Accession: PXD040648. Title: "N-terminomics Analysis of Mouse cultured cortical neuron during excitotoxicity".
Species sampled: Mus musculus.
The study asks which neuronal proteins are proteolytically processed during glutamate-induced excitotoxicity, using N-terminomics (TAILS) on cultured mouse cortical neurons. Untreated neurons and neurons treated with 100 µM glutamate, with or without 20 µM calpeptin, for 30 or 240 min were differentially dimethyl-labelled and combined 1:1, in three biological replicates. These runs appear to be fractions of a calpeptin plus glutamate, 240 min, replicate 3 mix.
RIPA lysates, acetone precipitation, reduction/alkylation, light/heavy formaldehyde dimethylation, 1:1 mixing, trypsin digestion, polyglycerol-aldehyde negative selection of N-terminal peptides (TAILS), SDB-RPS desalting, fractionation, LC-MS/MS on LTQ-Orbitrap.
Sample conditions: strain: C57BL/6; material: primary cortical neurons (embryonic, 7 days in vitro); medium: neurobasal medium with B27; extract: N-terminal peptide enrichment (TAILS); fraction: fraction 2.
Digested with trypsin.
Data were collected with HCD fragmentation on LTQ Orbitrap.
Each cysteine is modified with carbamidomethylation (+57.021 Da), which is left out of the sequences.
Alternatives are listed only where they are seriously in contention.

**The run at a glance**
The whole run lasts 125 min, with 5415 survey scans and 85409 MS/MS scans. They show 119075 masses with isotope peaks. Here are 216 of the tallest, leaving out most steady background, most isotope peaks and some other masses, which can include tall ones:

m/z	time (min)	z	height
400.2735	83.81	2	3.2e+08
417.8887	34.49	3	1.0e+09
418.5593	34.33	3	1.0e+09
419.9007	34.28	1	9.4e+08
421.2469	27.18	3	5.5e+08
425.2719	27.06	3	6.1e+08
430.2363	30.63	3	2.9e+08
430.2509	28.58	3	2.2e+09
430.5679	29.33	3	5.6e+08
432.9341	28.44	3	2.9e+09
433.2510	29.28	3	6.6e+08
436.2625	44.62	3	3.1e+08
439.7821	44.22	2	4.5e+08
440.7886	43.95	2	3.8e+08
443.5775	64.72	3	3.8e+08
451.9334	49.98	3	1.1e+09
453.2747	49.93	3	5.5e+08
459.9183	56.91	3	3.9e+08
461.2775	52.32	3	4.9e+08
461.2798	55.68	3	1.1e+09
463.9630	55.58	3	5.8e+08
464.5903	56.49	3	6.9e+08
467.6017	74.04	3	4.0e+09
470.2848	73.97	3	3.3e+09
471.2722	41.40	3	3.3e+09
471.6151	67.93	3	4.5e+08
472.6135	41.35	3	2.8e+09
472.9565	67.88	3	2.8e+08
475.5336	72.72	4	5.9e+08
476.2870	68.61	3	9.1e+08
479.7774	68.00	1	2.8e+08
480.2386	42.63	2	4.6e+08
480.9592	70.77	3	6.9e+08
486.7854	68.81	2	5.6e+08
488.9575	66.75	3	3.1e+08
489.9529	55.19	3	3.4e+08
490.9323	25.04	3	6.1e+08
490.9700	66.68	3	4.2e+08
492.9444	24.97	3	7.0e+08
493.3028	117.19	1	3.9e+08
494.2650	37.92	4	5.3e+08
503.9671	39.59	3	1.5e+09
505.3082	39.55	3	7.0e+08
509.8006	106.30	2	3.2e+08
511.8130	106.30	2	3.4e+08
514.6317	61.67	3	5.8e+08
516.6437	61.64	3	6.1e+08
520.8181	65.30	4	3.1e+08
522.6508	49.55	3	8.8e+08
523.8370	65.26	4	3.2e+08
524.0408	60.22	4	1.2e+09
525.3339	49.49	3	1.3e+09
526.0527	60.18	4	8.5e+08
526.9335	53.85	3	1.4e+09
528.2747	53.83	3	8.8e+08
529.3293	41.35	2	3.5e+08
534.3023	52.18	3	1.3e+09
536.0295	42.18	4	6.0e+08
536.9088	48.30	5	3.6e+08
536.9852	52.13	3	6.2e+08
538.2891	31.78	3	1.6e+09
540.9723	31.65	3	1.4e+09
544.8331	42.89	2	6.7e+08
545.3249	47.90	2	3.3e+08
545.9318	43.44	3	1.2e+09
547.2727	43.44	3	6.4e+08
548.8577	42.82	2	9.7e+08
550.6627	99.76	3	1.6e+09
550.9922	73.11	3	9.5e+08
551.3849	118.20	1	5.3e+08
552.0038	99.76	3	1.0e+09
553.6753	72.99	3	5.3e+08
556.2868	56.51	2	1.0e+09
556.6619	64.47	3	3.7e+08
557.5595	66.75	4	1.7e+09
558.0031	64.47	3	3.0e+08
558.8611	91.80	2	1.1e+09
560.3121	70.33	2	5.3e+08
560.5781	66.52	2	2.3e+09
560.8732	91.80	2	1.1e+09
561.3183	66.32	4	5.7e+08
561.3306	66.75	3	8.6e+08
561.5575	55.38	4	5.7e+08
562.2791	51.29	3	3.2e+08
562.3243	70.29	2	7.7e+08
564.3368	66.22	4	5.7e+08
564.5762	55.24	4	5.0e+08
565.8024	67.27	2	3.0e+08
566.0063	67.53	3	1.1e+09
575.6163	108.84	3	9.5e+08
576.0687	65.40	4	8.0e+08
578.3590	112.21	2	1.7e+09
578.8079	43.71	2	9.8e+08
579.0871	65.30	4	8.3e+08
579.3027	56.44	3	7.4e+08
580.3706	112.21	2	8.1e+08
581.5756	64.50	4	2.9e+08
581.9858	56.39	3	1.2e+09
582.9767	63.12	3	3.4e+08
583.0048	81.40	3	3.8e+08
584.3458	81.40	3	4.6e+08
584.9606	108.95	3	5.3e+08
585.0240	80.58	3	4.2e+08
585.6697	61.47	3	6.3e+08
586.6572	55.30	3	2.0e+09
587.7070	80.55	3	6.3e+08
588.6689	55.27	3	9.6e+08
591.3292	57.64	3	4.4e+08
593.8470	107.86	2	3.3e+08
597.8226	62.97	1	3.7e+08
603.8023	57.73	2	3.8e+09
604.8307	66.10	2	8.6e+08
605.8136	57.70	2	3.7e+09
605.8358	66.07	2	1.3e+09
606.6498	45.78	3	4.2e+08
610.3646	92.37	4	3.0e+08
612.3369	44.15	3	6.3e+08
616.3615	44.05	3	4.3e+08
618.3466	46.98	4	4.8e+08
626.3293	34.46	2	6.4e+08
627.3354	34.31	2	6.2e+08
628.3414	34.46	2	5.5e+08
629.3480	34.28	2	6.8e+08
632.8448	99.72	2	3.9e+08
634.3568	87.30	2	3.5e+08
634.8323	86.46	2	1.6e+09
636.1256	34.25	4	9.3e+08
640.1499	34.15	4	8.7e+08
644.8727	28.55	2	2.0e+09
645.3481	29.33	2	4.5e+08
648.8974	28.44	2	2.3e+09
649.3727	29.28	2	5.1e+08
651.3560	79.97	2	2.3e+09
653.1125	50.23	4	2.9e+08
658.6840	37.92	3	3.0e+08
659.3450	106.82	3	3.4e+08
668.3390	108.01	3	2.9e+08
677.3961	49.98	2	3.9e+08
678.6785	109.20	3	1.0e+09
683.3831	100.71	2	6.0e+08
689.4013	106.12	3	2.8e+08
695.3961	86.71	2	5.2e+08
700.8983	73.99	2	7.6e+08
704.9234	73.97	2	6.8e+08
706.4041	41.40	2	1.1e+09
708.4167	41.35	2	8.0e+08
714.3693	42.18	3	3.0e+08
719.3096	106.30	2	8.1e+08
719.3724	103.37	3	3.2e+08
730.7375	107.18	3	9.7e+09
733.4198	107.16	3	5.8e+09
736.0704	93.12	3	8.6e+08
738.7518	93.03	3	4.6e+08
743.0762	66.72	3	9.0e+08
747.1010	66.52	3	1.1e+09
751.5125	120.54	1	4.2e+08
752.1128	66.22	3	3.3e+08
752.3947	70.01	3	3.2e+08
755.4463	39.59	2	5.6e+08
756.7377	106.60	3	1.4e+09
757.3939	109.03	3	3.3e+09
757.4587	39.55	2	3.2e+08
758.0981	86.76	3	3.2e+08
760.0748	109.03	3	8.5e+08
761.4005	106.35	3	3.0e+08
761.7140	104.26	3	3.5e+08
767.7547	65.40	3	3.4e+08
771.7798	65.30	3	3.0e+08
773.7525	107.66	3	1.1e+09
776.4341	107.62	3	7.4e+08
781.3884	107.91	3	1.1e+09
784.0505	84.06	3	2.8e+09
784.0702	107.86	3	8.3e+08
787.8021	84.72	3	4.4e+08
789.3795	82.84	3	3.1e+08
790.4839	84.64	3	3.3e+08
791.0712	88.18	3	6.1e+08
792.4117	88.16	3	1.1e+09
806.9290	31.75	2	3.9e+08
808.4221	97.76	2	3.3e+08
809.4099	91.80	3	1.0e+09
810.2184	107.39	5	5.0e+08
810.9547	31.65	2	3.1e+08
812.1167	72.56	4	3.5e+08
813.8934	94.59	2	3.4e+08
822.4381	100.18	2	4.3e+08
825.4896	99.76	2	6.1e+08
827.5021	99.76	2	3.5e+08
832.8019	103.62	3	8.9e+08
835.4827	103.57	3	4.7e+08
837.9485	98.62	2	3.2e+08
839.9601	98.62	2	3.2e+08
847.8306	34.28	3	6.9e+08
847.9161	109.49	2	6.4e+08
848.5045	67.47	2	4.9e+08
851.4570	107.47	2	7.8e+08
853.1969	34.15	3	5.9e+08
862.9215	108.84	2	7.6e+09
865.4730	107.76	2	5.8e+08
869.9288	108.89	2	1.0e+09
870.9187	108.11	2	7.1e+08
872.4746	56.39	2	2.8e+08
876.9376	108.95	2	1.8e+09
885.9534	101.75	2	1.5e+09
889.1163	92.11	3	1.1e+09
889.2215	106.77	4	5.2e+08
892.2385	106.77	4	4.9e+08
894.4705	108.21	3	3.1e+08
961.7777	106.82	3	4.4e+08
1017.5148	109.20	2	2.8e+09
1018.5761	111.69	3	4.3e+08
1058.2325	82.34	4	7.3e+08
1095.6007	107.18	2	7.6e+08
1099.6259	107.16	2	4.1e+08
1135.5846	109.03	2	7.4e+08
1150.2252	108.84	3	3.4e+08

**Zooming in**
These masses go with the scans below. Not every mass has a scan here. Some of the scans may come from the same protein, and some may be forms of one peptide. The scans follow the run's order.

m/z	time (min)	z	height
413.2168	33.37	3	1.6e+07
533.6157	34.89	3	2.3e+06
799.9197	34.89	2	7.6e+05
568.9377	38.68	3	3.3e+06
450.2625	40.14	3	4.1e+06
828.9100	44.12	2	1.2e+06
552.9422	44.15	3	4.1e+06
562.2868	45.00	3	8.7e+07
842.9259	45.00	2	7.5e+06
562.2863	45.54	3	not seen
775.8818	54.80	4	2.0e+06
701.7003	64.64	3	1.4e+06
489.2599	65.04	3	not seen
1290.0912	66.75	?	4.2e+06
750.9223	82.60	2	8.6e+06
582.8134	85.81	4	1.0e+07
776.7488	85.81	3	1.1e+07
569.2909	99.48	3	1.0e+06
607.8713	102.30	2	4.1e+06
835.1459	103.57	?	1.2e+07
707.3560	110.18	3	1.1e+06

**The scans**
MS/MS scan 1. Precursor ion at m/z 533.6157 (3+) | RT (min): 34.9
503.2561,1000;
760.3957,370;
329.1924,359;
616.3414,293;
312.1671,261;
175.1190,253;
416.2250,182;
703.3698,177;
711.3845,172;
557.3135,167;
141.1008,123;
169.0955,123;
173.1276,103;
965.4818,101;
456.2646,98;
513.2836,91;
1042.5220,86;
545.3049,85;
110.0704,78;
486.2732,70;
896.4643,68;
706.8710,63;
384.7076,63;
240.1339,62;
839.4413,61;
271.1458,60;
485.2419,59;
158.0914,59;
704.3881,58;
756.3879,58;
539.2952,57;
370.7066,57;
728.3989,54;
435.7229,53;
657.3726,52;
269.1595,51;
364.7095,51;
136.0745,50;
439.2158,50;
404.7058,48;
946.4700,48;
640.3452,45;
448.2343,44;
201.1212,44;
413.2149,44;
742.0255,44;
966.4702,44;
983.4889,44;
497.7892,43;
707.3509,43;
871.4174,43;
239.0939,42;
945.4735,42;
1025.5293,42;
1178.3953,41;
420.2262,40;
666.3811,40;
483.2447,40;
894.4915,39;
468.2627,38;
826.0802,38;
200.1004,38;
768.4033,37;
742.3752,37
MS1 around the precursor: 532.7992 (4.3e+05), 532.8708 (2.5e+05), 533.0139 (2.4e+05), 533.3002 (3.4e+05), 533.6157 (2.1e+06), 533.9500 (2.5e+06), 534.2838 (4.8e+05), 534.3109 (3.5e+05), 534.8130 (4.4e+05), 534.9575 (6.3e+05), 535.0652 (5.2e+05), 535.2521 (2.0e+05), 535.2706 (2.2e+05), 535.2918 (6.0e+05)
Peak labels: 175.1190 -> y(1), 329.1924 -> y(3), 416.2250 -> y(4), 503.2561 -> y(5), 616.3414 -> y(6), 703.3698 -> y(7), 760.3957 -> y(8), 945.4735 -> y(10), 1042.5220 -> y(11), 169.0955 -> b(2), 456.2646 -> b(4), 557.3135 -> b(5), 711.3845 -> b(7), 839.4413 -> b(8), 420.2262 -> b(8)^2+, 896.4643 -> b(9), 983.4889 -> b(10), 158.0914 -> y(1)-NH3, 312.1671 -> y(3)-NH3, 200.1004 -> y(4)-NH3^2+, 485.2419 -> y(5)-H2O, 742.3752 -> y(8)-H2O, 871.4174 -> y(9)-NH3, 435.7229 -> y(9)-H2O^2+, 706.8710 -> y(14)-H2O^2+, 707.3509 -> y(14)-NH3^2+, 539.2952 -> b(5)-H2O, 965.4818 -> b(10)-H2O, 966.4702 -> b(10)-NH3, 483.2447 -> b(10)-H2O^2+, 141.1008 -> a(2), 173.1276 -> SI-CO internal, 201.1212 -> SI internal, 486.2732 -> PMK[+28.0313]T internal, 640.3452 -> PMK[+28.0313]TPG internal, 946.4700 -> y(10) 13C
Peptide: APMK[+28.0313]TPGQGSISSPGR
Estimated confidence: probable, 85%
Lower-ranked matches: n/a

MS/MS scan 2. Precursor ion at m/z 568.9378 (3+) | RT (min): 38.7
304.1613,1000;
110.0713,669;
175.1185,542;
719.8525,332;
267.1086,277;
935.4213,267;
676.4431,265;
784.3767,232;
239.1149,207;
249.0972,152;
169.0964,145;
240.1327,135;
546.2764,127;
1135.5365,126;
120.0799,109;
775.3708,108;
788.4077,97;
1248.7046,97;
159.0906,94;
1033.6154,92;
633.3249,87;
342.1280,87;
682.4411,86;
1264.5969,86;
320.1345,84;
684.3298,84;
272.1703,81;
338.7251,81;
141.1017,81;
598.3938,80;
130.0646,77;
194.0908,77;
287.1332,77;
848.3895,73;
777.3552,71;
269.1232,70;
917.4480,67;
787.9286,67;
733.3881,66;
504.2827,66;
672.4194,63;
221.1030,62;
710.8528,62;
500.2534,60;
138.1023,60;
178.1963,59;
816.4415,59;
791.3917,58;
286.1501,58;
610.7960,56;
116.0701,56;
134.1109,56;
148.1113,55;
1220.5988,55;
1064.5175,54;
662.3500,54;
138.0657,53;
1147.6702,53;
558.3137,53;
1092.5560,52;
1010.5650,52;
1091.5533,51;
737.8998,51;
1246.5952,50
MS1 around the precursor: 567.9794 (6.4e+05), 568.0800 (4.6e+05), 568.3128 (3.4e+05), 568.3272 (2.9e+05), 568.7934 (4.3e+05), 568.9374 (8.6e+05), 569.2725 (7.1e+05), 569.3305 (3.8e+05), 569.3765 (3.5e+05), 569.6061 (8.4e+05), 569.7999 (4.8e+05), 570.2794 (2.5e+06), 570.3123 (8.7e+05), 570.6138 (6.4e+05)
Peak labels: 175.1185 -> y(1), 304.1613 -> y(2), 777.3552 -> y(6), 848.3895 -> y(7), 935.4213 -> y(8), 1091.5533 -> y(9), 546.2764 -> y(9)^2+, 1220.5988 -> y(10), 610.7960 -> y(10)^2+, 684.3298 -> y(11)^2+, 719.8525 -> y(12)^2+, 784.3767 -> y(13)^2+, 267.1086 -> b(2), 500.2534 -> b(9)^2+, 286.1501 -> y(2)-H2O, 287.1332 -> y(2)-NH3, 710.8528 -> y(12)-H2O^2+, 775.3708 -> y(13)-H2O^2+, 249.0972 -> b(2)-H2O, 320.1345 -> b(3)-H2O, 239.1149 -> a(2), 504.2827 -> AFEK[+28.0313] internal, 110.0713 -> imm(H), 120.0799 -> imm(F), 159.0906 -> imm(W), 1092.5560 -> y(9) 13C
Peptide: HEAFEK[+28.0313]SAATWDER
Estimated confidence: probable, 90%
Lower-ranked matches: n/a

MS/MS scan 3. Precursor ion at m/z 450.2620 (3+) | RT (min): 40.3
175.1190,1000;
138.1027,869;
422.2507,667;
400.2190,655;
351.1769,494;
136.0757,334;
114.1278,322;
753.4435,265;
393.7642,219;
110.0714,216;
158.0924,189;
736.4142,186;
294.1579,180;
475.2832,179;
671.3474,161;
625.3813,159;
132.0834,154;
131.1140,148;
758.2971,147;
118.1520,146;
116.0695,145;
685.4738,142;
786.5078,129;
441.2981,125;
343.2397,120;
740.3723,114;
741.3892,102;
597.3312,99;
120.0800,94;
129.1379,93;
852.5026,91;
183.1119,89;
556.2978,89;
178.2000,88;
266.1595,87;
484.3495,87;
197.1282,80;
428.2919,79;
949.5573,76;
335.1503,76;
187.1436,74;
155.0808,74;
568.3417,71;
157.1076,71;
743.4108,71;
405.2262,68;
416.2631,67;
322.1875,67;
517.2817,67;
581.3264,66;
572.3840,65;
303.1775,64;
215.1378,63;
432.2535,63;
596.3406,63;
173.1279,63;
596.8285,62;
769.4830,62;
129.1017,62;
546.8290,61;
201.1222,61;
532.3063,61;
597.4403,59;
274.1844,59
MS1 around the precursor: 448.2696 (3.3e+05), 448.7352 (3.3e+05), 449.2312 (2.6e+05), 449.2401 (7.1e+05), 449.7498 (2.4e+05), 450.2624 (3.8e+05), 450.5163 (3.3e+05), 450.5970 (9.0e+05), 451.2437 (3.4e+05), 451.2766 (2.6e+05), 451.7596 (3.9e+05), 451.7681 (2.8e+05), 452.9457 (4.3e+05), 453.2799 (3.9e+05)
Peak labels: 175.1190 -> y(1), 322.1875 -> y(2), 625.3813 -> y(4), 753.4435 -> y(5), 852.5026 -> y(6), 949.5573 -> y(7), 475.2832 -> y(7)^2+, 532.3063 -> y(8)^2+, 596.8285 -> y(9)^2+, 400.2190 -> b(3), 596.3406 -> b(5), 157.1076 -> y(1)-H2O, 158.0924 -> y(1)-NH3, 736.4142 -> y(5)-NH3, 129.1379 -> a(1), 568.3417 -> a(5), 120.0800 -> imm(F)
Peptide: K[+28.0313]ENPVQFK[+28.0313]FR
Estimated confidence: likely, 65%
Lower-ranked matches: [+28.0313]-KENPVQFK[+28.0313]FR [unlikely, 25%]
Positional isomers that this scan does not fully resolve.

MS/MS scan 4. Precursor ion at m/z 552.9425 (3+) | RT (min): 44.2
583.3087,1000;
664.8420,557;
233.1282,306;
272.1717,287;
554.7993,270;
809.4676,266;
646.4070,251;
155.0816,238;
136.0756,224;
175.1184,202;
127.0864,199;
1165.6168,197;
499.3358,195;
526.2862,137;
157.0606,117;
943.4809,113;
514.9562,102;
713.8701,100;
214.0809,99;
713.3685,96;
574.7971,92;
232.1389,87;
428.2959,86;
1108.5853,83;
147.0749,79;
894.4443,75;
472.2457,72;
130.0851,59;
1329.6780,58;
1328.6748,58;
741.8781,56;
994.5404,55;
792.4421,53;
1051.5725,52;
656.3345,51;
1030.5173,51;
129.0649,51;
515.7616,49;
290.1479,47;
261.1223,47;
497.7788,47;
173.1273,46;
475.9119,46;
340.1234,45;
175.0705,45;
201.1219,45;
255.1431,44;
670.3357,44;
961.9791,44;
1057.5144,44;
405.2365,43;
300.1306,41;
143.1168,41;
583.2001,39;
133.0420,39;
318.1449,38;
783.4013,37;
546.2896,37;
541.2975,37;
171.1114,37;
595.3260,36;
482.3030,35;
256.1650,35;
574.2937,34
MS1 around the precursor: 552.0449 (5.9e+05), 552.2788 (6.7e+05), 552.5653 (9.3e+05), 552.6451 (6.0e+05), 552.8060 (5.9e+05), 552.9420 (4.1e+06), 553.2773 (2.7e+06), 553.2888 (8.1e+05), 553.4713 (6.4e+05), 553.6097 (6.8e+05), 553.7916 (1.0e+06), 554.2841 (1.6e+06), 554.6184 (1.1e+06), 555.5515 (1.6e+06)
Peak labels: 175.1184 -> y(1), 272.1717 -> y(2), 428.2959 -> y(3), 499.3358 -> y(4), 646.4070 -> y(5), 809.4676 -> y(6), 405.2365 -> y(6)^2+, 994.5404 -> y(8), 497.7788 -> y(8)^2+, 1051.5725 -> y(9), 526.2862 -> y(9)^2+, 1108.5853 -> y(10), 554.7993 -> y(10)^2+, 1165.6168 -> y(11), 583.3087 -> y(11)^2+, 1328.6748 -> y(12), 664.8420 -> y(12)^2+, 713.3685 -> y(13)^2+, 475.9119 -> y(13)^3+, 741.8781 -> y(14)^2+, 175.0705 -> b(2), 255.1431 -> y(2)-NH3, 482.3030 -> y(4)-NH3, 792.4421 -> y(6)-NH3, 546.2896 -> y(10)-NH3^2+, 574.7971 -> y(11)-NH3^2+, 656.3345 -> y(12)-NH3^2+, 157.0606 -> b(2)-H2O, 214.0809 -> b(3)-H2O, 147.0749 -> a(2), 127.0864 -> GP-CO internal, 155.0816 -> GP internal, 233.1282 -> PY-CO internal, 261.1223 -> PY internal, 300.1306 -> GGGQ internal, 318.1449 -> GPY internal, 136.0756 -> imm(Y), 713.8701 -> y(13)^2+ 13C, 1329.6780 -> y(12) 13C
Peptide: SSGPYGGGGQYFAK[+28.0313]PR
Estimated confidence: probable, 90%
Lower-ranked matches: n/a

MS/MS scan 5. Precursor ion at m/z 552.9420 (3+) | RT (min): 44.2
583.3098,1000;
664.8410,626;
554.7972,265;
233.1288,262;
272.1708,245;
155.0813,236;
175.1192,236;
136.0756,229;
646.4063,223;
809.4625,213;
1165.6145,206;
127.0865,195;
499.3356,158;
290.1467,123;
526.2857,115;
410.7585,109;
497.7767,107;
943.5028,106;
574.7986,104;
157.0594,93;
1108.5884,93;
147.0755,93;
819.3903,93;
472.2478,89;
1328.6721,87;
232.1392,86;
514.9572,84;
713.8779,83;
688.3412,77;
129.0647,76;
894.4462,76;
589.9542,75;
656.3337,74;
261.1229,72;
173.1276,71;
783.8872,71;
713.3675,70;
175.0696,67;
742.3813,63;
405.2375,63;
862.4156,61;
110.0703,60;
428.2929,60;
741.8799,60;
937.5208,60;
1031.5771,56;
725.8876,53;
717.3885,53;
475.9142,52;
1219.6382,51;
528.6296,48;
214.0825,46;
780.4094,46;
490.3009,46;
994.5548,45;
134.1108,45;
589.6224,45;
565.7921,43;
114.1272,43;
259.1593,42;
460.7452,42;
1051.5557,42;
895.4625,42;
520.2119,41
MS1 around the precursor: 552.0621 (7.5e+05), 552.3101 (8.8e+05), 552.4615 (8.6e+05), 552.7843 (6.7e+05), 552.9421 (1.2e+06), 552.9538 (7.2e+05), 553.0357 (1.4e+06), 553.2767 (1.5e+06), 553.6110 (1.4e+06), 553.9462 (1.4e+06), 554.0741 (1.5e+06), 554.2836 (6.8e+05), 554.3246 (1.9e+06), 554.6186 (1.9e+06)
The same precursor as scan 4 and at about the same time. Shared peaks include scan 4's y(10)^2+, y(11), y(11)^2+, y(12), y(12)^2+, y(13)^2+, y(13)^3+ and y(14)^2+.
Peak labels: 175.1192 -> y(1), 272.1708 -> y(2), 428.2929 -> y(3), 499.3356 -> y(4), 646.4063 -> y(5), 809.4625 -> y(6), 405.2375 -> y(6)^2+, 937.5208 -> y(7), 994.5548 -> y(8), 497.7767 -> y(8)^2+, 1051.5557 -> y(9), 526.2857 -> y(9)^2+, 1108.5884 -> y(10), 554.7972 -> y(10)^2+, 1165.6145 -> y(11), 583.3098 -> y(11)^2+, 1328.6721 -> y(12), 664.8410 -> y(12)^2+, 713.3675 -> y(13)^2+, 475.9142 -> y(13)^3+, 741.8799 -> y(14)^2+, 175.0696 -> b(2), 460.7452 -> y(7)-NH3^2+, 574.7986 -> y(11)-NH3^2+, 656.3337 -> y(12)-NH3^2+, 157.0594 -> b(2)-H2O, 214.0825 -> b(3)-H2O, 147.0755 -> a(2), 127.0865 -> GP-CO internal, 155.0813 -> GP internal, 233.1288 -> PY-CO internal, 261.1229 -> PY internal, 136.0756 -> imm(Y), 742.3813 -> y(14)^2+ 13C
Peptide: SSGPYGGGGQYFAK[+28.0313]PR
Estimated confidence: probable, 90%
Lower-ranked matches: n/a

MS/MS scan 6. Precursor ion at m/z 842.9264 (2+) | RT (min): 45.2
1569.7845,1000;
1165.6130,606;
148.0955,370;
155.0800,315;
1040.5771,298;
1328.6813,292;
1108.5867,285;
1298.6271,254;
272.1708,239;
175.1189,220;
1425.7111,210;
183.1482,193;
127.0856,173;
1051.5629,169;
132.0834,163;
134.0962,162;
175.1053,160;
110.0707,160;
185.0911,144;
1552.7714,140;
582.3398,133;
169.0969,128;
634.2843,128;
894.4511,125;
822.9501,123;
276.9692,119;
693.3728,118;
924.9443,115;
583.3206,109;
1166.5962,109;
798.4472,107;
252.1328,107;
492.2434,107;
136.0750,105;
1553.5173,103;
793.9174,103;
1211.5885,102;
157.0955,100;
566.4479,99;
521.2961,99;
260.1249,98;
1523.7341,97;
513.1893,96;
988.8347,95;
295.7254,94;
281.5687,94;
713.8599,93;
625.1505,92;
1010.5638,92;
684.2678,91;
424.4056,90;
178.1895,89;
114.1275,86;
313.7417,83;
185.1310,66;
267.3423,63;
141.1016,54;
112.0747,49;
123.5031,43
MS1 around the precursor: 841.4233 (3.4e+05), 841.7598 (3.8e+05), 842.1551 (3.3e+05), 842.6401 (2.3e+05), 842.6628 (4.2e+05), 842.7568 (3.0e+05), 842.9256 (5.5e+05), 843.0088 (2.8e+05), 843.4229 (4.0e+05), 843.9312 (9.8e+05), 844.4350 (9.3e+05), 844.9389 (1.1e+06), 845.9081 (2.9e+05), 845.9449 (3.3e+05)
Against scan 4, this peptide measures about 28.03 Da heavier. Shared peaks include scan 4's y(1), y(2), y(9), y(10), y(11), y(11)^2+ and y(12).
Peak labels: 175.1189 -> y(1), 272.1708 -> y(2), 1051.5629 -> y(9), 1108.5867 -> y(10), 1165.6130 -> y(11), 583.3206 -> y(11)^2+, 1328.6813 -> y(12), 1425.7111 -> y(13), 1569.7845 -> y(15), 260.1249 -> b(3), 634.2843 -> b(7), 1552.7714 -> y(15)-NH3, 185.0911 -> b(2)-H2O, 175.1053 -> a(2), 127.0856 -> GP-CO internal, 155.0800 -> GP internal, 136.0750 -> imm(Y)
Peptide: [+28.0313]-SSGPYGGGGQYFAK[+28.0313]PR
Estimated confidence: probable, 90%
Lower-ranked matches: n/a

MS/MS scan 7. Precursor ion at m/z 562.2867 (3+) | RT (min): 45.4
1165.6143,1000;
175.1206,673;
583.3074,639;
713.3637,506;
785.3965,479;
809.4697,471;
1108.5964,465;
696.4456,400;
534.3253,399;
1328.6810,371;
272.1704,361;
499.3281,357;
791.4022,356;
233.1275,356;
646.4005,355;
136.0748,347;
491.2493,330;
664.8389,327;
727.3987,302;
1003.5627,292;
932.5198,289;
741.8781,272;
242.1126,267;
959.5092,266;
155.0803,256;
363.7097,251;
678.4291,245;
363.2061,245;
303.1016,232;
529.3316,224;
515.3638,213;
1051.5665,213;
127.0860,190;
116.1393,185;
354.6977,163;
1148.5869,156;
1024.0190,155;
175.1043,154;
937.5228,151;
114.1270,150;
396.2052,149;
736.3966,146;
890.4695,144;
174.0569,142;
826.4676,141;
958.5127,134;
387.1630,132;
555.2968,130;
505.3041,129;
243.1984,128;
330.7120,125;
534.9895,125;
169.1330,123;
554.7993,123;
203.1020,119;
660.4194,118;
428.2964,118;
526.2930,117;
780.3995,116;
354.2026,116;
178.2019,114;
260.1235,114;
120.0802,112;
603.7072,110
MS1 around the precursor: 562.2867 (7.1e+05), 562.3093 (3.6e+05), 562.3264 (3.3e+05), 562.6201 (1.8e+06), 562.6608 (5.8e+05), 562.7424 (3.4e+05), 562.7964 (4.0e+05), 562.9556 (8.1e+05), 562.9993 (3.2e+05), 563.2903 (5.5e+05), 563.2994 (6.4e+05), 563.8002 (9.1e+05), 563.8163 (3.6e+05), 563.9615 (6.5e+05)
Same neutral mass as scan 6, at another charge and at about the same time. The peaks in common include that scan's b(3), y(1), y(2), y(9), y(10), y(11), y(11)^2+ and y(12).
Peak labels: 175.1206 -> y(1), 272.1704 -> y(2), 428.2964 -> y(3), 499.3281 -> y(4), 646.4005 -> y(5), 809.4697 -> y(6), 937.5228 -> y(7), 1051.5665 -> y(9), 526.2930 -> y(9)^2+, 1108.5964 -> y(10), 554.7993 -> y(10)^2+, 1165.6143 -> y(11), 583.3074 -> y(11)^2+, 1328.6810 -> y(12), 664.8389 -> y(12)^2+, 713.3637 -> y(13)^2+, 741.8781 -> y(14)^2+, 785.3965 -> y(15)^2+, 203.1020 -> b(2), 260.1235 -> b(3), 1148.5869 -> y(11)-NH3, 242.1126 -> b(3)-H2O, 175.1043 -> a(2), 127.0860 -> GP-CO internal, 155.0803 -> GP internal, 120.0802 -> imm(F), 136.0748 -> imm(Y), 555.2968 -> y(10)^2+ 13C
Peptide: [+28.0313]-SSGPYGGGGQYFAK[+28.0313]PR
Estimated confidence: probable, 90%
Lower-ranked matches: n/a

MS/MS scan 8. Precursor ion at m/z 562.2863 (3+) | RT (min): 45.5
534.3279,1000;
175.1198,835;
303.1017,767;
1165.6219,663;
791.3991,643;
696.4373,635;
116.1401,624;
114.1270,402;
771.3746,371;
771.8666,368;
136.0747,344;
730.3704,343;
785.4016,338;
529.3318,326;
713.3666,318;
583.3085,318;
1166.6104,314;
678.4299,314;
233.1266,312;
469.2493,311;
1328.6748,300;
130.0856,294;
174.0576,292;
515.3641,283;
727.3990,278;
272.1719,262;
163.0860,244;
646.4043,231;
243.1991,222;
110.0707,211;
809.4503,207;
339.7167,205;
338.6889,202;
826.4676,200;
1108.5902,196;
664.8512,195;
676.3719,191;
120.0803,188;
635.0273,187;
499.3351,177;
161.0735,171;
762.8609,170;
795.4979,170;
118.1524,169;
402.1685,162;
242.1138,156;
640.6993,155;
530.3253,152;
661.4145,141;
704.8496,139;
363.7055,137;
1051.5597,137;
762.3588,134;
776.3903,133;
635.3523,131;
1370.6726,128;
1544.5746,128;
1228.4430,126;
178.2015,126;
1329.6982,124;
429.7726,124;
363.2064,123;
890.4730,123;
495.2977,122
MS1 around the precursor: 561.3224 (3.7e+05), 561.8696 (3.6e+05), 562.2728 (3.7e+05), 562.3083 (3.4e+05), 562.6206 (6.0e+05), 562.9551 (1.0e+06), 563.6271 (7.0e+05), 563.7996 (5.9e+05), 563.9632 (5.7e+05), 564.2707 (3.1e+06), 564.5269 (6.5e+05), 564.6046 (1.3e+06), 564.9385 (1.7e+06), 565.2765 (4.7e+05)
Same neutral mass as scan 6, at another charge and at about the same time. Recurring here: scan 6's y(1), y(2), y(9), y(10), y(11), y(11)^2+ and y(12).
Peak labels: 175.1198 -> y(1), 272.1719 -> y(2), 499.3351 -> y(4), 646.4043 -> y(5), 1051.5597 -> y(9), 1108.5902 -> y(10), 1165.6219 -> y(11), 583.3085 -> y(11)^2+, 1328.6748 -> y(12), 713.3666 -> y(13)^2+, 785.4016 -> y(15)^2+, 704.8496 -> y(13)-NH3^2+, 776.3903 -> y(15)-H2O^2+, 242.1138 -> b(3)-H2O, 120.0803 -> imm(F), 136.0747 -> imm(Y)
Peptide: [+28.0313]-SSGPYGGGGQYFAK[+28.0313]PR
Estimated confidence: probable, 90%
Lower-ranked matches: n/a

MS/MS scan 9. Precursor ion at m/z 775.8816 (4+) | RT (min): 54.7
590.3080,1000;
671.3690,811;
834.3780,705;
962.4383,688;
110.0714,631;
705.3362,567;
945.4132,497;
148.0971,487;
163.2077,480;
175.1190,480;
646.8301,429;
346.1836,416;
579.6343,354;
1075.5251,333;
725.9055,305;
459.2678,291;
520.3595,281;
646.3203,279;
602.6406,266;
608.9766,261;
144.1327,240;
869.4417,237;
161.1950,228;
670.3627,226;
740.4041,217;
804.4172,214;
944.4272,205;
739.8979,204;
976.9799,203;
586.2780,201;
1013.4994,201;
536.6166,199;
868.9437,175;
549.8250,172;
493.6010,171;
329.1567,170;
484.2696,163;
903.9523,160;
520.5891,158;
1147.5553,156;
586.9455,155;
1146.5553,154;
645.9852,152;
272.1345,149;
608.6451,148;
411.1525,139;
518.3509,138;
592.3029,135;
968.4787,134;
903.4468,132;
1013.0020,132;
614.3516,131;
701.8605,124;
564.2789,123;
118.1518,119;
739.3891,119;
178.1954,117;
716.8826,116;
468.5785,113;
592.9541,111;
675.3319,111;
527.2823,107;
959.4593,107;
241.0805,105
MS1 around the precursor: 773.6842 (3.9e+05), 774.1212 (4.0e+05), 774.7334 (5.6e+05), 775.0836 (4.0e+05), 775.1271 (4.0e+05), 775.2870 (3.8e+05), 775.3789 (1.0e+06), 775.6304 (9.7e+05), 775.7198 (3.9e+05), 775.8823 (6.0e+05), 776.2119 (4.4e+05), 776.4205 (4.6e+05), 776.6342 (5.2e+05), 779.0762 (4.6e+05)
Peak labels: 175.1190 -> y(1), 346.1836 -> y(3), 459.2678 -> y(4), 590.3080 -> y(5), 705.3362 -> y(6), 834.3780 -> y(7), 962.4383 -> y(8), 1075.5251 -> y(9), 1146.5553 -> y(10), 1013.4994 -> b(17)^2+, 272.1345 -> y(2)-NH3, 329.1567 -> y(3)-NH3, 944.4272 -> y(8)-H2O, 945.4132 -> y(8)-NH3, 110.0714 -> imm(H), 1147.5553 -> y(10) 13C
Peptide: [+32.0564]-K[+32.0564]LTDTSK[+32.0564]DDENHEESEALQEDMLGNR
Estimated confidence: possible, 40%
Lower-ranked matches: n/a

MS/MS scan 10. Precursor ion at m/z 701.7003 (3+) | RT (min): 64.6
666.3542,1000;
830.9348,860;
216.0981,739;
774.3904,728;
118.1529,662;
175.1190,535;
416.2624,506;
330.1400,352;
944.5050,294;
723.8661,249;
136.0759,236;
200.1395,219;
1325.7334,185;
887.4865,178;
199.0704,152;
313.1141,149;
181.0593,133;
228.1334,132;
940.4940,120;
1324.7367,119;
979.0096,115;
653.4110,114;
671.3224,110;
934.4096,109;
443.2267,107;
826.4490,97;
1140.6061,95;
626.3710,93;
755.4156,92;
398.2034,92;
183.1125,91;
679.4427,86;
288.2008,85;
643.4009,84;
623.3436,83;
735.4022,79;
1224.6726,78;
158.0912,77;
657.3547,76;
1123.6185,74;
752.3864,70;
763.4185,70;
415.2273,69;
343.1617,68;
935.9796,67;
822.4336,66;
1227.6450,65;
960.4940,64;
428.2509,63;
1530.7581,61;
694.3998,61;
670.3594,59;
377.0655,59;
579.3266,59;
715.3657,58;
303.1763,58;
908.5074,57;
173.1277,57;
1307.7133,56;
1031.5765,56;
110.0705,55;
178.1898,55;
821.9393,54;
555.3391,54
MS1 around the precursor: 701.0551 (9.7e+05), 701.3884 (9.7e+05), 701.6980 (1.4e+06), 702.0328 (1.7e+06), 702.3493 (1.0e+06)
Peak labels: 175.1190 -> y(1), 303.1763 -> y(2), 643.4009 -> y(5), 579.3266 -> y(10)^2+, 666.3542 -> y(12)^2+, 723.8661 -> y(13)^2+, 774.3904 -> y(14)^2+, 830.9348 -> y(15)^2+, 887.4865 -> y(16)^2+, 944.5050 -> y(17)^2+, 216.0981 -> b(2), 330.1400 -> b(3), 443.2267 -> b(4), 657.3547 -> b(6), 158.0912 -> y(1)-NH3, 555.3391 -> y(4)-NH3, 626.3710 -> y(5)-NH3, 755.4156 -> y(6)-NH3, 826.4490 -> y(7)-NH3, 940.4940 -> y(8)-NH3, 1140.6061 -> y(10)-NH3, 1227.6450 -> y(11)-NH3, 715.3657 -> y(13)-NH3^2+, 1530.7581 -> y(14)-NH3, 821.9393 -> y(15)-H2O^2+, 822.4336 -> y(15)-NH3^2+, 935.9796 -> y(17)-NH3^2+, 199.0704 -> b(2)-NH3, 313.1141 -> b(3)-NH3, 415.2273 -> a(4), 200.1395 -> NI-CO internal, 228.1334 -> NI internal
Peptide: SQNIITDSSSLNAEAIRQR
Estimated confidence: confident, 99%
Lower-ranked matches: n/a

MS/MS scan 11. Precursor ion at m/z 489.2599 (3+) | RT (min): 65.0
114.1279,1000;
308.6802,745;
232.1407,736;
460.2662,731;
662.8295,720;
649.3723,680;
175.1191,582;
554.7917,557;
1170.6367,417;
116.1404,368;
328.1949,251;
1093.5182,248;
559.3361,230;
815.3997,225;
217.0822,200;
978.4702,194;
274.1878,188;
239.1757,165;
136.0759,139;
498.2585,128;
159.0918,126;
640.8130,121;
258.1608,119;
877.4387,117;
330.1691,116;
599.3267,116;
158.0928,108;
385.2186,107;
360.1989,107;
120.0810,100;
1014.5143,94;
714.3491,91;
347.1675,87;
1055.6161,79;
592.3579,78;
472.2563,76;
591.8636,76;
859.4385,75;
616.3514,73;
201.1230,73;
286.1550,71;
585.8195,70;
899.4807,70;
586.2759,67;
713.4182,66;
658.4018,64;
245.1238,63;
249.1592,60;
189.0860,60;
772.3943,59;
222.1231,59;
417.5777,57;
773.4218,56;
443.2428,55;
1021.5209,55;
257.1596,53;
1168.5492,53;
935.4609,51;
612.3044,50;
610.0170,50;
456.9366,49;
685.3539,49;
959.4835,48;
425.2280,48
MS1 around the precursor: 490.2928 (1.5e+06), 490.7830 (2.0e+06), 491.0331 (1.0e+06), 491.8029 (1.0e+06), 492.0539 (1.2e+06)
Peak labels: 175.1191 -> y(1), 232.1407 -> y(2), 347.1675 -> y(3), 616.3514 -> y(5), 308.6802 -> y(5)^2+, 554.7917 -> y(9)^2+, 612.3044 -> y(10)^2+, 662.8295 -> y(11)^2+, 158.0928 -> y(1)-NH3, 599.3267 -> y(5)-NH3, 714.3491 -> y(6)-NH3, 815.3997 -> y(7)-NH3, 978.4702 -> y(8)-NH3, 114.1279 -> a(1), 189.0860 -> TD-CO internal, 217.0822 -> TD internal, 330.1691 -> TDL internal, 385.2186 -> DLR internal, 136.0759 -> imm(Y)
Peptide: [+28.0313]-ITDLYTDLRDGR
Estimated confidence: probable, 90%
Lower-ranked matches: n/a

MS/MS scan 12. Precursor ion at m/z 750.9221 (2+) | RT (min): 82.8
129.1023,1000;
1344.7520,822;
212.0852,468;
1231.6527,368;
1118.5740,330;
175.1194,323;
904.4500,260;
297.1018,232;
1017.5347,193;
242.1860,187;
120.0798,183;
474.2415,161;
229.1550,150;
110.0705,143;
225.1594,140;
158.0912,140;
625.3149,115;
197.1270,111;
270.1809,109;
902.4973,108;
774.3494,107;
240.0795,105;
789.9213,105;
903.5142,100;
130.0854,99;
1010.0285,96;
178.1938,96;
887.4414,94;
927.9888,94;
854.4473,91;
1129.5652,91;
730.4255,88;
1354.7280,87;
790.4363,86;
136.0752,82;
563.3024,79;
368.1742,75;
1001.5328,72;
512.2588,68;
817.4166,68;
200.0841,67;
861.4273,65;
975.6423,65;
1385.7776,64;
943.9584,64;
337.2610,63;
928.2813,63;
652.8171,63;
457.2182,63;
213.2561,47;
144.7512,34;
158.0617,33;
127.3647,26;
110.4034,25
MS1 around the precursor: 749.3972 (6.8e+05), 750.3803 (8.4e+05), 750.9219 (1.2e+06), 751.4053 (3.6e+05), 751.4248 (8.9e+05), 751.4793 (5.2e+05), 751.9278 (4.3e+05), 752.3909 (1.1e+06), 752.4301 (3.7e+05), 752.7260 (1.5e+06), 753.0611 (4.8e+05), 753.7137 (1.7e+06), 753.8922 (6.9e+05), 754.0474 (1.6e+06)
Peak labels: 175.1194 -> y(1), 817.4166 -> y(7), 904.4500 -> y(8), 1017.5347 -> y(9), 1118.5740 -> y(10), 1344.7520 -> y(12), 270.1809 -> b(2), 158.0912 -> y(1)-NH3, 129.1023 -> a(1), 242.1860 -> a(2)
Peptide: [+28.0313]-QLLTLSNELSQAR
Estimated confidence: probable, 90%
Lower-ranked matches: n/a

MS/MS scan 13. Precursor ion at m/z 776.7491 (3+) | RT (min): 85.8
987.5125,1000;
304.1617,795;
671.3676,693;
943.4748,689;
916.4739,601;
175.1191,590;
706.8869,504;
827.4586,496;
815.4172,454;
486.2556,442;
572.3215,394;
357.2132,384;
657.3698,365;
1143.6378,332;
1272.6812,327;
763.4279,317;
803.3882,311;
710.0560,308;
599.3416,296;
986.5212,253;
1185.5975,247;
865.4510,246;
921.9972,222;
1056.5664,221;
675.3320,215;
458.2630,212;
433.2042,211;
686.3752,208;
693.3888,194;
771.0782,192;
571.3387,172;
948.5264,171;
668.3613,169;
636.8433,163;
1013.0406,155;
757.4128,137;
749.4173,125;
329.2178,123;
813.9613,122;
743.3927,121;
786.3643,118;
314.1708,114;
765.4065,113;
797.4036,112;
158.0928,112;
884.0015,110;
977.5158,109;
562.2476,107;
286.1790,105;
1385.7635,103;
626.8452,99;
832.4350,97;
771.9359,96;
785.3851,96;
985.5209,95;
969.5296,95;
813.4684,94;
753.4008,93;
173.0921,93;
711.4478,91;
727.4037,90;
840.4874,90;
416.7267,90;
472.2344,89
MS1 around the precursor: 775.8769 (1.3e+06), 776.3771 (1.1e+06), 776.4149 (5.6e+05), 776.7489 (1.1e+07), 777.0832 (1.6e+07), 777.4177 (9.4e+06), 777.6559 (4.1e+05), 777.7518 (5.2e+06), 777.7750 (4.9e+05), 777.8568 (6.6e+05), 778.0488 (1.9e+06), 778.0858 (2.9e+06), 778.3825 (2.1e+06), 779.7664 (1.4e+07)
Peak labels: 175.1191 -> y(1), 304.1617 -> y(2), 433.2042 -> y(3), 562.2476 -> y(4), 675.3320 -> y(5), 803.3882 -> y(6), 916.4739 -> y(7), 987.5125 -> y(8), 1143.6378 -> y(9), 572.3215 -> y(9)^2+, 1272.6812 -> y(10), 636.8433 -> y(10)^2+, 1385.7635 -> y(11), 693.3888 -> y(11)^2+, 757.4128 -> y(12)^2+, 865.4510 -> y(14)^2+, 921.9972 -> y(15)^2+, 986.5212 -> y(16)^2+, 710.0560 -> y(17)^3+, 357.2132 -> b(3), 486.2556 -> b(4), 599.3416 -> b(5), 686.3752 -> b(6), 815.4172 -> b(7), 943.4748 -> b(8), 1056.5664 -> b(9), 1185.5975 -> b(10), 671.3676 -> b(11)^2+, 706.8869 -> b(12)^2+, 763.4279 -> b(13)^2+, 827.4586 -> b(14)^2+, 884.0015 -> b(15)^2+, 948.5264 -> b(16)^2+, 1013.0406 -> b(17)^2+, 158.0928 -> y(1)-NH3, 785.3851 -> y(6)-H2O, 786.3643 -> y(6)-NH3, 977.5158 -> y(16)-H2O^2+, 668.3613 -> b(6)-H2O, 797.4036 -> b(7)-H2O, 173.0921 -> a(2), 329.2178 -> a(3), 458.2630 -> a(4), 771.0782 -> precursor-NH3^3+, 286.1790 -> EK[+28.0313] internal
Peptide: AEK[+28.0313]ELSEQIEK[+28.0313]ALQLEEER
Estimated confidence: probable, 85%
Lower-ranked matches: n/a

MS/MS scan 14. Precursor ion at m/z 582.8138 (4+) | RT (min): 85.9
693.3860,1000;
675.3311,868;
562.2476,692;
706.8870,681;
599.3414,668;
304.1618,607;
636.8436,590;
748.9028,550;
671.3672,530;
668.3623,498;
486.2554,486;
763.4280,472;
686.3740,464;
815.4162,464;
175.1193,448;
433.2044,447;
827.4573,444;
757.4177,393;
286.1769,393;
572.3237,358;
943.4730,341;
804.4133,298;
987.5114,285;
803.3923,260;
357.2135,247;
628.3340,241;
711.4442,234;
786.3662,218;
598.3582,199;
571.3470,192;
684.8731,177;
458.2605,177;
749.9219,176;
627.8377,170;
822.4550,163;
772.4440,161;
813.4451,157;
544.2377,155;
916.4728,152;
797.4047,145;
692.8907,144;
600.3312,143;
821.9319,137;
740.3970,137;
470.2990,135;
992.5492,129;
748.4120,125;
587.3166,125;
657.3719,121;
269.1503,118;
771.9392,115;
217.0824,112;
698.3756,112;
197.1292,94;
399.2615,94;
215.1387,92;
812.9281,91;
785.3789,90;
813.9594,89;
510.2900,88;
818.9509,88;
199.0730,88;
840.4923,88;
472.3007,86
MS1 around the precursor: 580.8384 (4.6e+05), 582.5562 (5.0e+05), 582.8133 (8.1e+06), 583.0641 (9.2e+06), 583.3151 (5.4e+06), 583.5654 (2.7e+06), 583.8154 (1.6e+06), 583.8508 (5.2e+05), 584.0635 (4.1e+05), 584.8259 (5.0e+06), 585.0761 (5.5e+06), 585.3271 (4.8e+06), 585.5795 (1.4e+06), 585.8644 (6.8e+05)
The same neutral mass as scan 13, in a different charge state and at about the same time. The peaks in common include that scan's y(5), y(6), y(7), y(8), y(9)^2+, y(10)^2+, y(11)^2+ and y(12)^2+.
Peak labels: 175.1193 -> y(1), 304.1618 -> y(2), 433.2044 -> y(3), 562.2476 -> y(4), 675.3311 -> y(5), 803.3923 -> y(6), 916.4728 -> y(7), 987.5114 -> y(8), 572.3237 -> y(9)^2+, 636.8436 -> y(10)^2+, 693.3860 -> y(11)^2+, 757.4177 -> y(12)^2+, 821.9319 -> y(13)^2+, 357.2135 -> b(3), 486.2554 -> b(4), 599.3414 -> b(5), 686.3740 -> b(6), 815.4162 -> b(7), 943.4730 -> b(8), 671.3672 -> b(11)^2+, 706.8870 -> b(12)^2+, 763.4280 -> b(13)^2+, 827.4573 -> b(14)^2+, 544.2377 -> y(4)-H2O, 785.3789 -> y(6)-H2O, 786.3662 -> y(6)-NH3, 627.8377 -> y(10)-H2O^2+, 628.3340 -> y(10)-NH3^2+, 684.8731 -> y(11)-NH3^2+, 748.4120 -> y(12)-H2O^2+, 748.9028 -> y(12)-NH3^2+, 812.9281 -> y(13)-H2O^2+, 668.3623 -> b(6)-H2O, 797.4047 -> b(7)-H2O, 698.3756 -> b(12)-NH3^2+, 818.9509 -> b(14)-NH3^2+, 458.2605 -> a(4), 571.3470 -> a(5), 199.0730 -> SE-H2O internal, 217.0824 -> SE internal, 286.1769 -> EK[+28.0313] internal, 399.2615 -> K[+28.0313]EL internal, 470.2990 -> IEK[+28.0313]A internal
Peptide: AEK[+28.0313]ELSEQIEK[+28.0313]ALQLEEER
Estimated confidence: probable, 85%
Lower-ranked matches: n/a

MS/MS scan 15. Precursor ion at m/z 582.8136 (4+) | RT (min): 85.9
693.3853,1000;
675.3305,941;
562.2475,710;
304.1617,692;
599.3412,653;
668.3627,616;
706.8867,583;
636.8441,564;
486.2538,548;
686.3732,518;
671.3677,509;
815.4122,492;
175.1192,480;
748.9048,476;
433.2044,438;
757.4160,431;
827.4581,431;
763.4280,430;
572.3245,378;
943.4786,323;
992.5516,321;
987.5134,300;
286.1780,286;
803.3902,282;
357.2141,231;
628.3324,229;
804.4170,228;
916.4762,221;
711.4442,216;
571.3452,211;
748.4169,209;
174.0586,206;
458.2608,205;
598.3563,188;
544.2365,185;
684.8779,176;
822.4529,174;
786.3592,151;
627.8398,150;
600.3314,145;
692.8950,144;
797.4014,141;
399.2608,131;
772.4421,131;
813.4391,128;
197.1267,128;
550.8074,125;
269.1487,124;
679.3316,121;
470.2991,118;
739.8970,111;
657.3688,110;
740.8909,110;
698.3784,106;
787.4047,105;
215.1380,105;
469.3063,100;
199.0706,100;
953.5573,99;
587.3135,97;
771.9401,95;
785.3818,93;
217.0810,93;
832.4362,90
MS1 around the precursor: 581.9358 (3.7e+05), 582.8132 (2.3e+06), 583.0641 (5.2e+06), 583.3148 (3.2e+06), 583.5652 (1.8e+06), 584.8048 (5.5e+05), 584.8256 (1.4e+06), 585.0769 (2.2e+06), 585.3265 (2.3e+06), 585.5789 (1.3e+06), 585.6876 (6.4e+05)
The same neutral mass as scan 13, in a different charge state and at about the same time. The peaks in common include that scan's y(5), y(6), y(7), y(8), y(9)^2+, y(10)^2+, y(11)^2+ and y(12)^2+.
Peak labels: 175.1192 -> y(1), 304.1617 -> y(2), 433.2044 -> y(3), 562.2475 -> y(4), 675.3305 -> y(5), 803.3902 -> y(6), 916.4762 -> y(7), 987.5134 -> y(8), 572.3245 -> y(9)^2+, 636.8441 -> y(10)^2+, 693.3853 -> y(11)^2+, 757.4160 -> y(12)^2+, 357.2141 -> b(3), 486.2538 -> b(4), 599.3412 -> b(5), 686.3732 -> b(6), 815.4122 -> b(7), 943.4786 -> b(8), 671.3677 -> b(11)^2+, 706.8867 -> b(12)^2+, 763.4280 -> b(13)^2+, 827.4581 -> b(14)^2+, 544.2365 -> y(4)-H2O, 785.3818 -> y(6)-H2O, 786.3592 -> y(6)-NH3, 627.8398 -> y(10)-H2O^2+, 628.3324 -> y(10)-NH3^2+, 684.8779 -> y(11)-NH3^2+, 748.4169 -> y(12)-H2O^2+, 748.9048 -> y(12)-NH3^2+, 668.3627 -> b(6)-H2O, 797.4014 -> b(7)-H2O, 698.3784 -> b(12)-NH3^2+, 458.2608 -> a(4), 571.3452 -> a(5), 199.0706 -> SE-H2O internal, 217.0810 -> SE internal, 286.1780 -> EK[+28.0313] internal, 399.2608 -> K[+28.0313]EL internal, 470.2991 -> IEK[+28.0313]A internal
Peptide: AEK[+28.0313]ELSEQIEK[+28.0313]ALQLEEER
Estimated confidence: probable, 85%
Lower-ranked matches: n/a

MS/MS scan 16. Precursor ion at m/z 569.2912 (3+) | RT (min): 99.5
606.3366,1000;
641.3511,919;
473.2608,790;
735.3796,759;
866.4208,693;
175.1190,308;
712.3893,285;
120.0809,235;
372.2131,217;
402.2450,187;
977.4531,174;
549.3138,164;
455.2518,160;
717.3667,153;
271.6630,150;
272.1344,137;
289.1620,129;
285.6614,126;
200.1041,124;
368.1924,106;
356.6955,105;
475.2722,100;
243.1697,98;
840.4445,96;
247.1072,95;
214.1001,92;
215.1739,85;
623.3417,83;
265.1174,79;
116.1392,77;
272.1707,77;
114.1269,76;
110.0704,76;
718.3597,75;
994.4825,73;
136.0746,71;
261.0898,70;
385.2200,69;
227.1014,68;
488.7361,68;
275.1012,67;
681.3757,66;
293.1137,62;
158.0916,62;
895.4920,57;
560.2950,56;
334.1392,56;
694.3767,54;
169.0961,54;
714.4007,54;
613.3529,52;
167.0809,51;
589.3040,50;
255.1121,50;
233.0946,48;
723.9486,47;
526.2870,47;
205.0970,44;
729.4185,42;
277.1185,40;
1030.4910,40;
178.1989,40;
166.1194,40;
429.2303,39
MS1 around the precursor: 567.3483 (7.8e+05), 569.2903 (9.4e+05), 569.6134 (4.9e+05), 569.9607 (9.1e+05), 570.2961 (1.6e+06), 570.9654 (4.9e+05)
Peak labels: 175.1190 -> y(1), 289.1620 -> y(2), 402.2450 -> y(3), 549.3138 -> y(4), 606.3366 -> y(5), 735.3796 -> y(6), 368.1924 -> y(6)^2+, 866.4208 -> y(7), 994.4825 -> y(8), 243.1697 -> b(2), 372.2131 -> b(3), 473.2608 -> b(4), 641.3511 -> b(6), 712.3893 -> b(7), 840.4445 -> b(8), 158.0916 -> y(1)-NH3, 272.1344 -> y(2)-NH3, 385.2200 -> y(3)-NH3, 589.3040 -> y(5)-NH3, 717.3667 -> y(6)-H2O, 718.3597 -> y(6)-NH3, 977.4531 -> y(8)-NH3, 488.7361 -> y(8)-H2O^2+, 455.2518 -> b(4)-H2O, 623.3417 -> b(6)-H2O, 694.3767 -> b(7)-H2O, 215.1739 -> a(2), 613.3529 -> a(6), 169.0961 -> PA internal, 200.1041 -> AQ internal, 205.0970 -> GF internal, 233.0946 -> ME-CO internal, 261.0898 -> ME internal, 334.1392 -> EGF internal, 120.0809 -> imm(F)
Peptide: [+28.0313]-TLETPAAQMEGFLNR
Estimated confidence: probable, 90%
Lower-ranked matches: n/a

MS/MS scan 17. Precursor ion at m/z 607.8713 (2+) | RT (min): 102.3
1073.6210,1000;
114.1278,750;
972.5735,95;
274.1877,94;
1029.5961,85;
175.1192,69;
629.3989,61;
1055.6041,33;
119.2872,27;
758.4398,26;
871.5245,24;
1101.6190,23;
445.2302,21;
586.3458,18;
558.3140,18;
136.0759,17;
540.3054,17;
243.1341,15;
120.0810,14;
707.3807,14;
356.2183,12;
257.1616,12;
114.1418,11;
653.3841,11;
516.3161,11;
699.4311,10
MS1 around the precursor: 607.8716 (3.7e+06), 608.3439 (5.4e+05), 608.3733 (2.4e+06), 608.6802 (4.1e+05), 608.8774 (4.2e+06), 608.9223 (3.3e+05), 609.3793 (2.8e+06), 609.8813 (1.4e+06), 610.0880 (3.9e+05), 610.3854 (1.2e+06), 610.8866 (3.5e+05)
Peak labels: 175.1192 -> y(1), 274.1877 -> y(2), 516.3161 -> y(4), 629.3989 -> y(5), 758.4398 -> y(6), 871.5245 -> y(7), 972.5735 -> y(8), 1073.6210 -> y(9), 586.3458 -> b(5), 699.4311 -> b(6), 257.1616 -> y(2)-NH3, 1055.6041 -> y(9)-H2O, 114.1278 -> a(1), 243.1341 -> LE internal, 356.2183 -> LEL internal, 445.2302 -> TTLE internal
Peptide: [+28.0313]-LTTLELLEVR
Estimated confidence: probable, 90%
Lower-ranked matches: n/a

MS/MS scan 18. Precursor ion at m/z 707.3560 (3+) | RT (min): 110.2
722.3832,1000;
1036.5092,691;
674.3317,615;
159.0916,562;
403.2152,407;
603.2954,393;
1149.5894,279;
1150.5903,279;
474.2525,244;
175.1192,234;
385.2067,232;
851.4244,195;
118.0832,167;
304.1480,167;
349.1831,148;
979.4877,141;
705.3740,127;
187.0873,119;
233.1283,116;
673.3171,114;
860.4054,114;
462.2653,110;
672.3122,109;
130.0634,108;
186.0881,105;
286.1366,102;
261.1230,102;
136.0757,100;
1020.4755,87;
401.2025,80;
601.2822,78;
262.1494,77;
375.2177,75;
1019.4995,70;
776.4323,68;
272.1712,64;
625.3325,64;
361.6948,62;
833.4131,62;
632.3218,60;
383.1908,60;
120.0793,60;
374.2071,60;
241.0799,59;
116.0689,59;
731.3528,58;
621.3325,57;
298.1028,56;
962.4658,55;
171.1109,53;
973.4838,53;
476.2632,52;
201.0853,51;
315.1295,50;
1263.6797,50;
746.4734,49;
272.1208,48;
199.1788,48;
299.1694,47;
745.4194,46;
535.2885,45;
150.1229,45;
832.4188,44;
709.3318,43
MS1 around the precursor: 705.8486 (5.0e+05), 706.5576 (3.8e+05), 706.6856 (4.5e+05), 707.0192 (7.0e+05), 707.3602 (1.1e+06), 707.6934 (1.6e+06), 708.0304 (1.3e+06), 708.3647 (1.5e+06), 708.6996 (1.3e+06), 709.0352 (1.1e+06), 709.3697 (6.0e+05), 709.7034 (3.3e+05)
Peak labels: 175.1192 -> y(1), 262.1494 -> y(2), 349.1831 -> y(3), 462.2653 -> y(4), 625.3325 -> y(5), 722.3832 -> y(6), 361.6948 -> y(6)^2+, 851.4244 -> y(7), 979.4877 -> y(8), 1036.5092 -> y(9), 1149.5894 -> y(10), 401.2025 -> b(4), 601.2822 -> b(6), 672.3122 -> b(7), 833.4131 -> y(7)-H2O, 962.4658 -> y(8)-NH3, 383.1908 -> b(4)-H2O, 116.0689 -> a(1), 171.1109 -> VA internal, 186.0881 -> GQ internal, 201.0853 -> AE internal, 233.1283 -> PY-CO internal, 261.1230 -> PY internal, 299.1694 -> LGQ internal, 315.1295 -> GQE internal, 374.2071 -> PYL internal, 136.0757 -> imm(Y), 159.0916 -> imm(W), 1150.5903 -> y(10) 13C
Peptide: [+28.0313]-DASVAEAWLLGQEPYLSSR
Estimated confidence: probable, 90%
Lower-ranked matches: n/a

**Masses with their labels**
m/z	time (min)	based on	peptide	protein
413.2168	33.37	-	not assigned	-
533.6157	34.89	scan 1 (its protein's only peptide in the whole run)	APMK[+28.0313]TPGQGSISSPGR	Prr36 (rests on one peptide)
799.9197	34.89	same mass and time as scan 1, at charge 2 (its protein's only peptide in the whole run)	APMK[+28.0313]TPGQGSISSPGR	Prr36 (rests on one peptide)
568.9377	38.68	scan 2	HEAFEK[+28.0313]SAATWDER	Sptbn1
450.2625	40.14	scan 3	K[+28.0313]ENPVQFK[+28.0313]FR (site uncertain)	Ezr
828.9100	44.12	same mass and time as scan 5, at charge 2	SSGPYGGGGQYFAK[+28.0313]PR	Hnrnpa1
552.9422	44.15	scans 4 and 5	SSGPYGGGGQYFAK[+28.0313]PR	Hnrnpa1
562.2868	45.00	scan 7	[+28.0313]-SSGPYGGGGQYFAK[+28.0313]PR	Hnrnpa1
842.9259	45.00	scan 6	[+28.0313]-SSGPYGGGGQYFAK[+28.0313]PR	Hnrnpa1
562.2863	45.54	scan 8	[+28.0313]-SSGPYGGGGQYFAK[+28.0313]PR	Hnrnpa1
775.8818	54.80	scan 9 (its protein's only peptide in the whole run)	[+32.0564]-K[+32.0564]LTDTSK[+32.0564]DDENHEESEALQEDMLGNR (only a guess)	Ccar1, if the peptide is right (rests on one peptide)
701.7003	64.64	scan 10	SQNIITDSSSLNAEAIRQR	Sptbn1
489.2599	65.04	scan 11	[+28.0313]-ITDLYTDLRDGR	Sptbn1
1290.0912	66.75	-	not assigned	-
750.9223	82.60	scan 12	[+28.0313]-QLLTLSNELSQAR	Ezr
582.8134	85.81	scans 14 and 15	AEK[+28.0313]ELSEQIEK[+28.0313]ALQLEEER	Ezr
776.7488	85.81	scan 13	AEK[+28.0313]ELSEQIEK[+28.0313]ALQLEEER	Ezr
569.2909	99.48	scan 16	[+28.0313]-TLETPAAQMEGFLNR	Sptbn1
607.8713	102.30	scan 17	[+28.0313]-LTTLELLEVR	Sptbn1
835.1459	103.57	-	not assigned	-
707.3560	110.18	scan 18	[+28.0313]-DASVAEAWLLGQEPYLSSR	Sptbn1

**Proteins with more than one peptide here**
- Scans 2, 10, 11, 16, 17 and 18: 6 peptides of Spectrin beta chain, non-erythrocytic 1 (Sptbn1, Q62261). These scans cover residues 75-86, 1548-1566, 2025-2043, 2059-2072, 2079-2088 and 2191-2205 of its 2363 residues.
- Scans 3, 12, 13, 14 and 15: 3 peptides of Ezrin (Ezr, P26040). These scans cover residues 72-81, 361-379 and 530-542 of its 586 residues.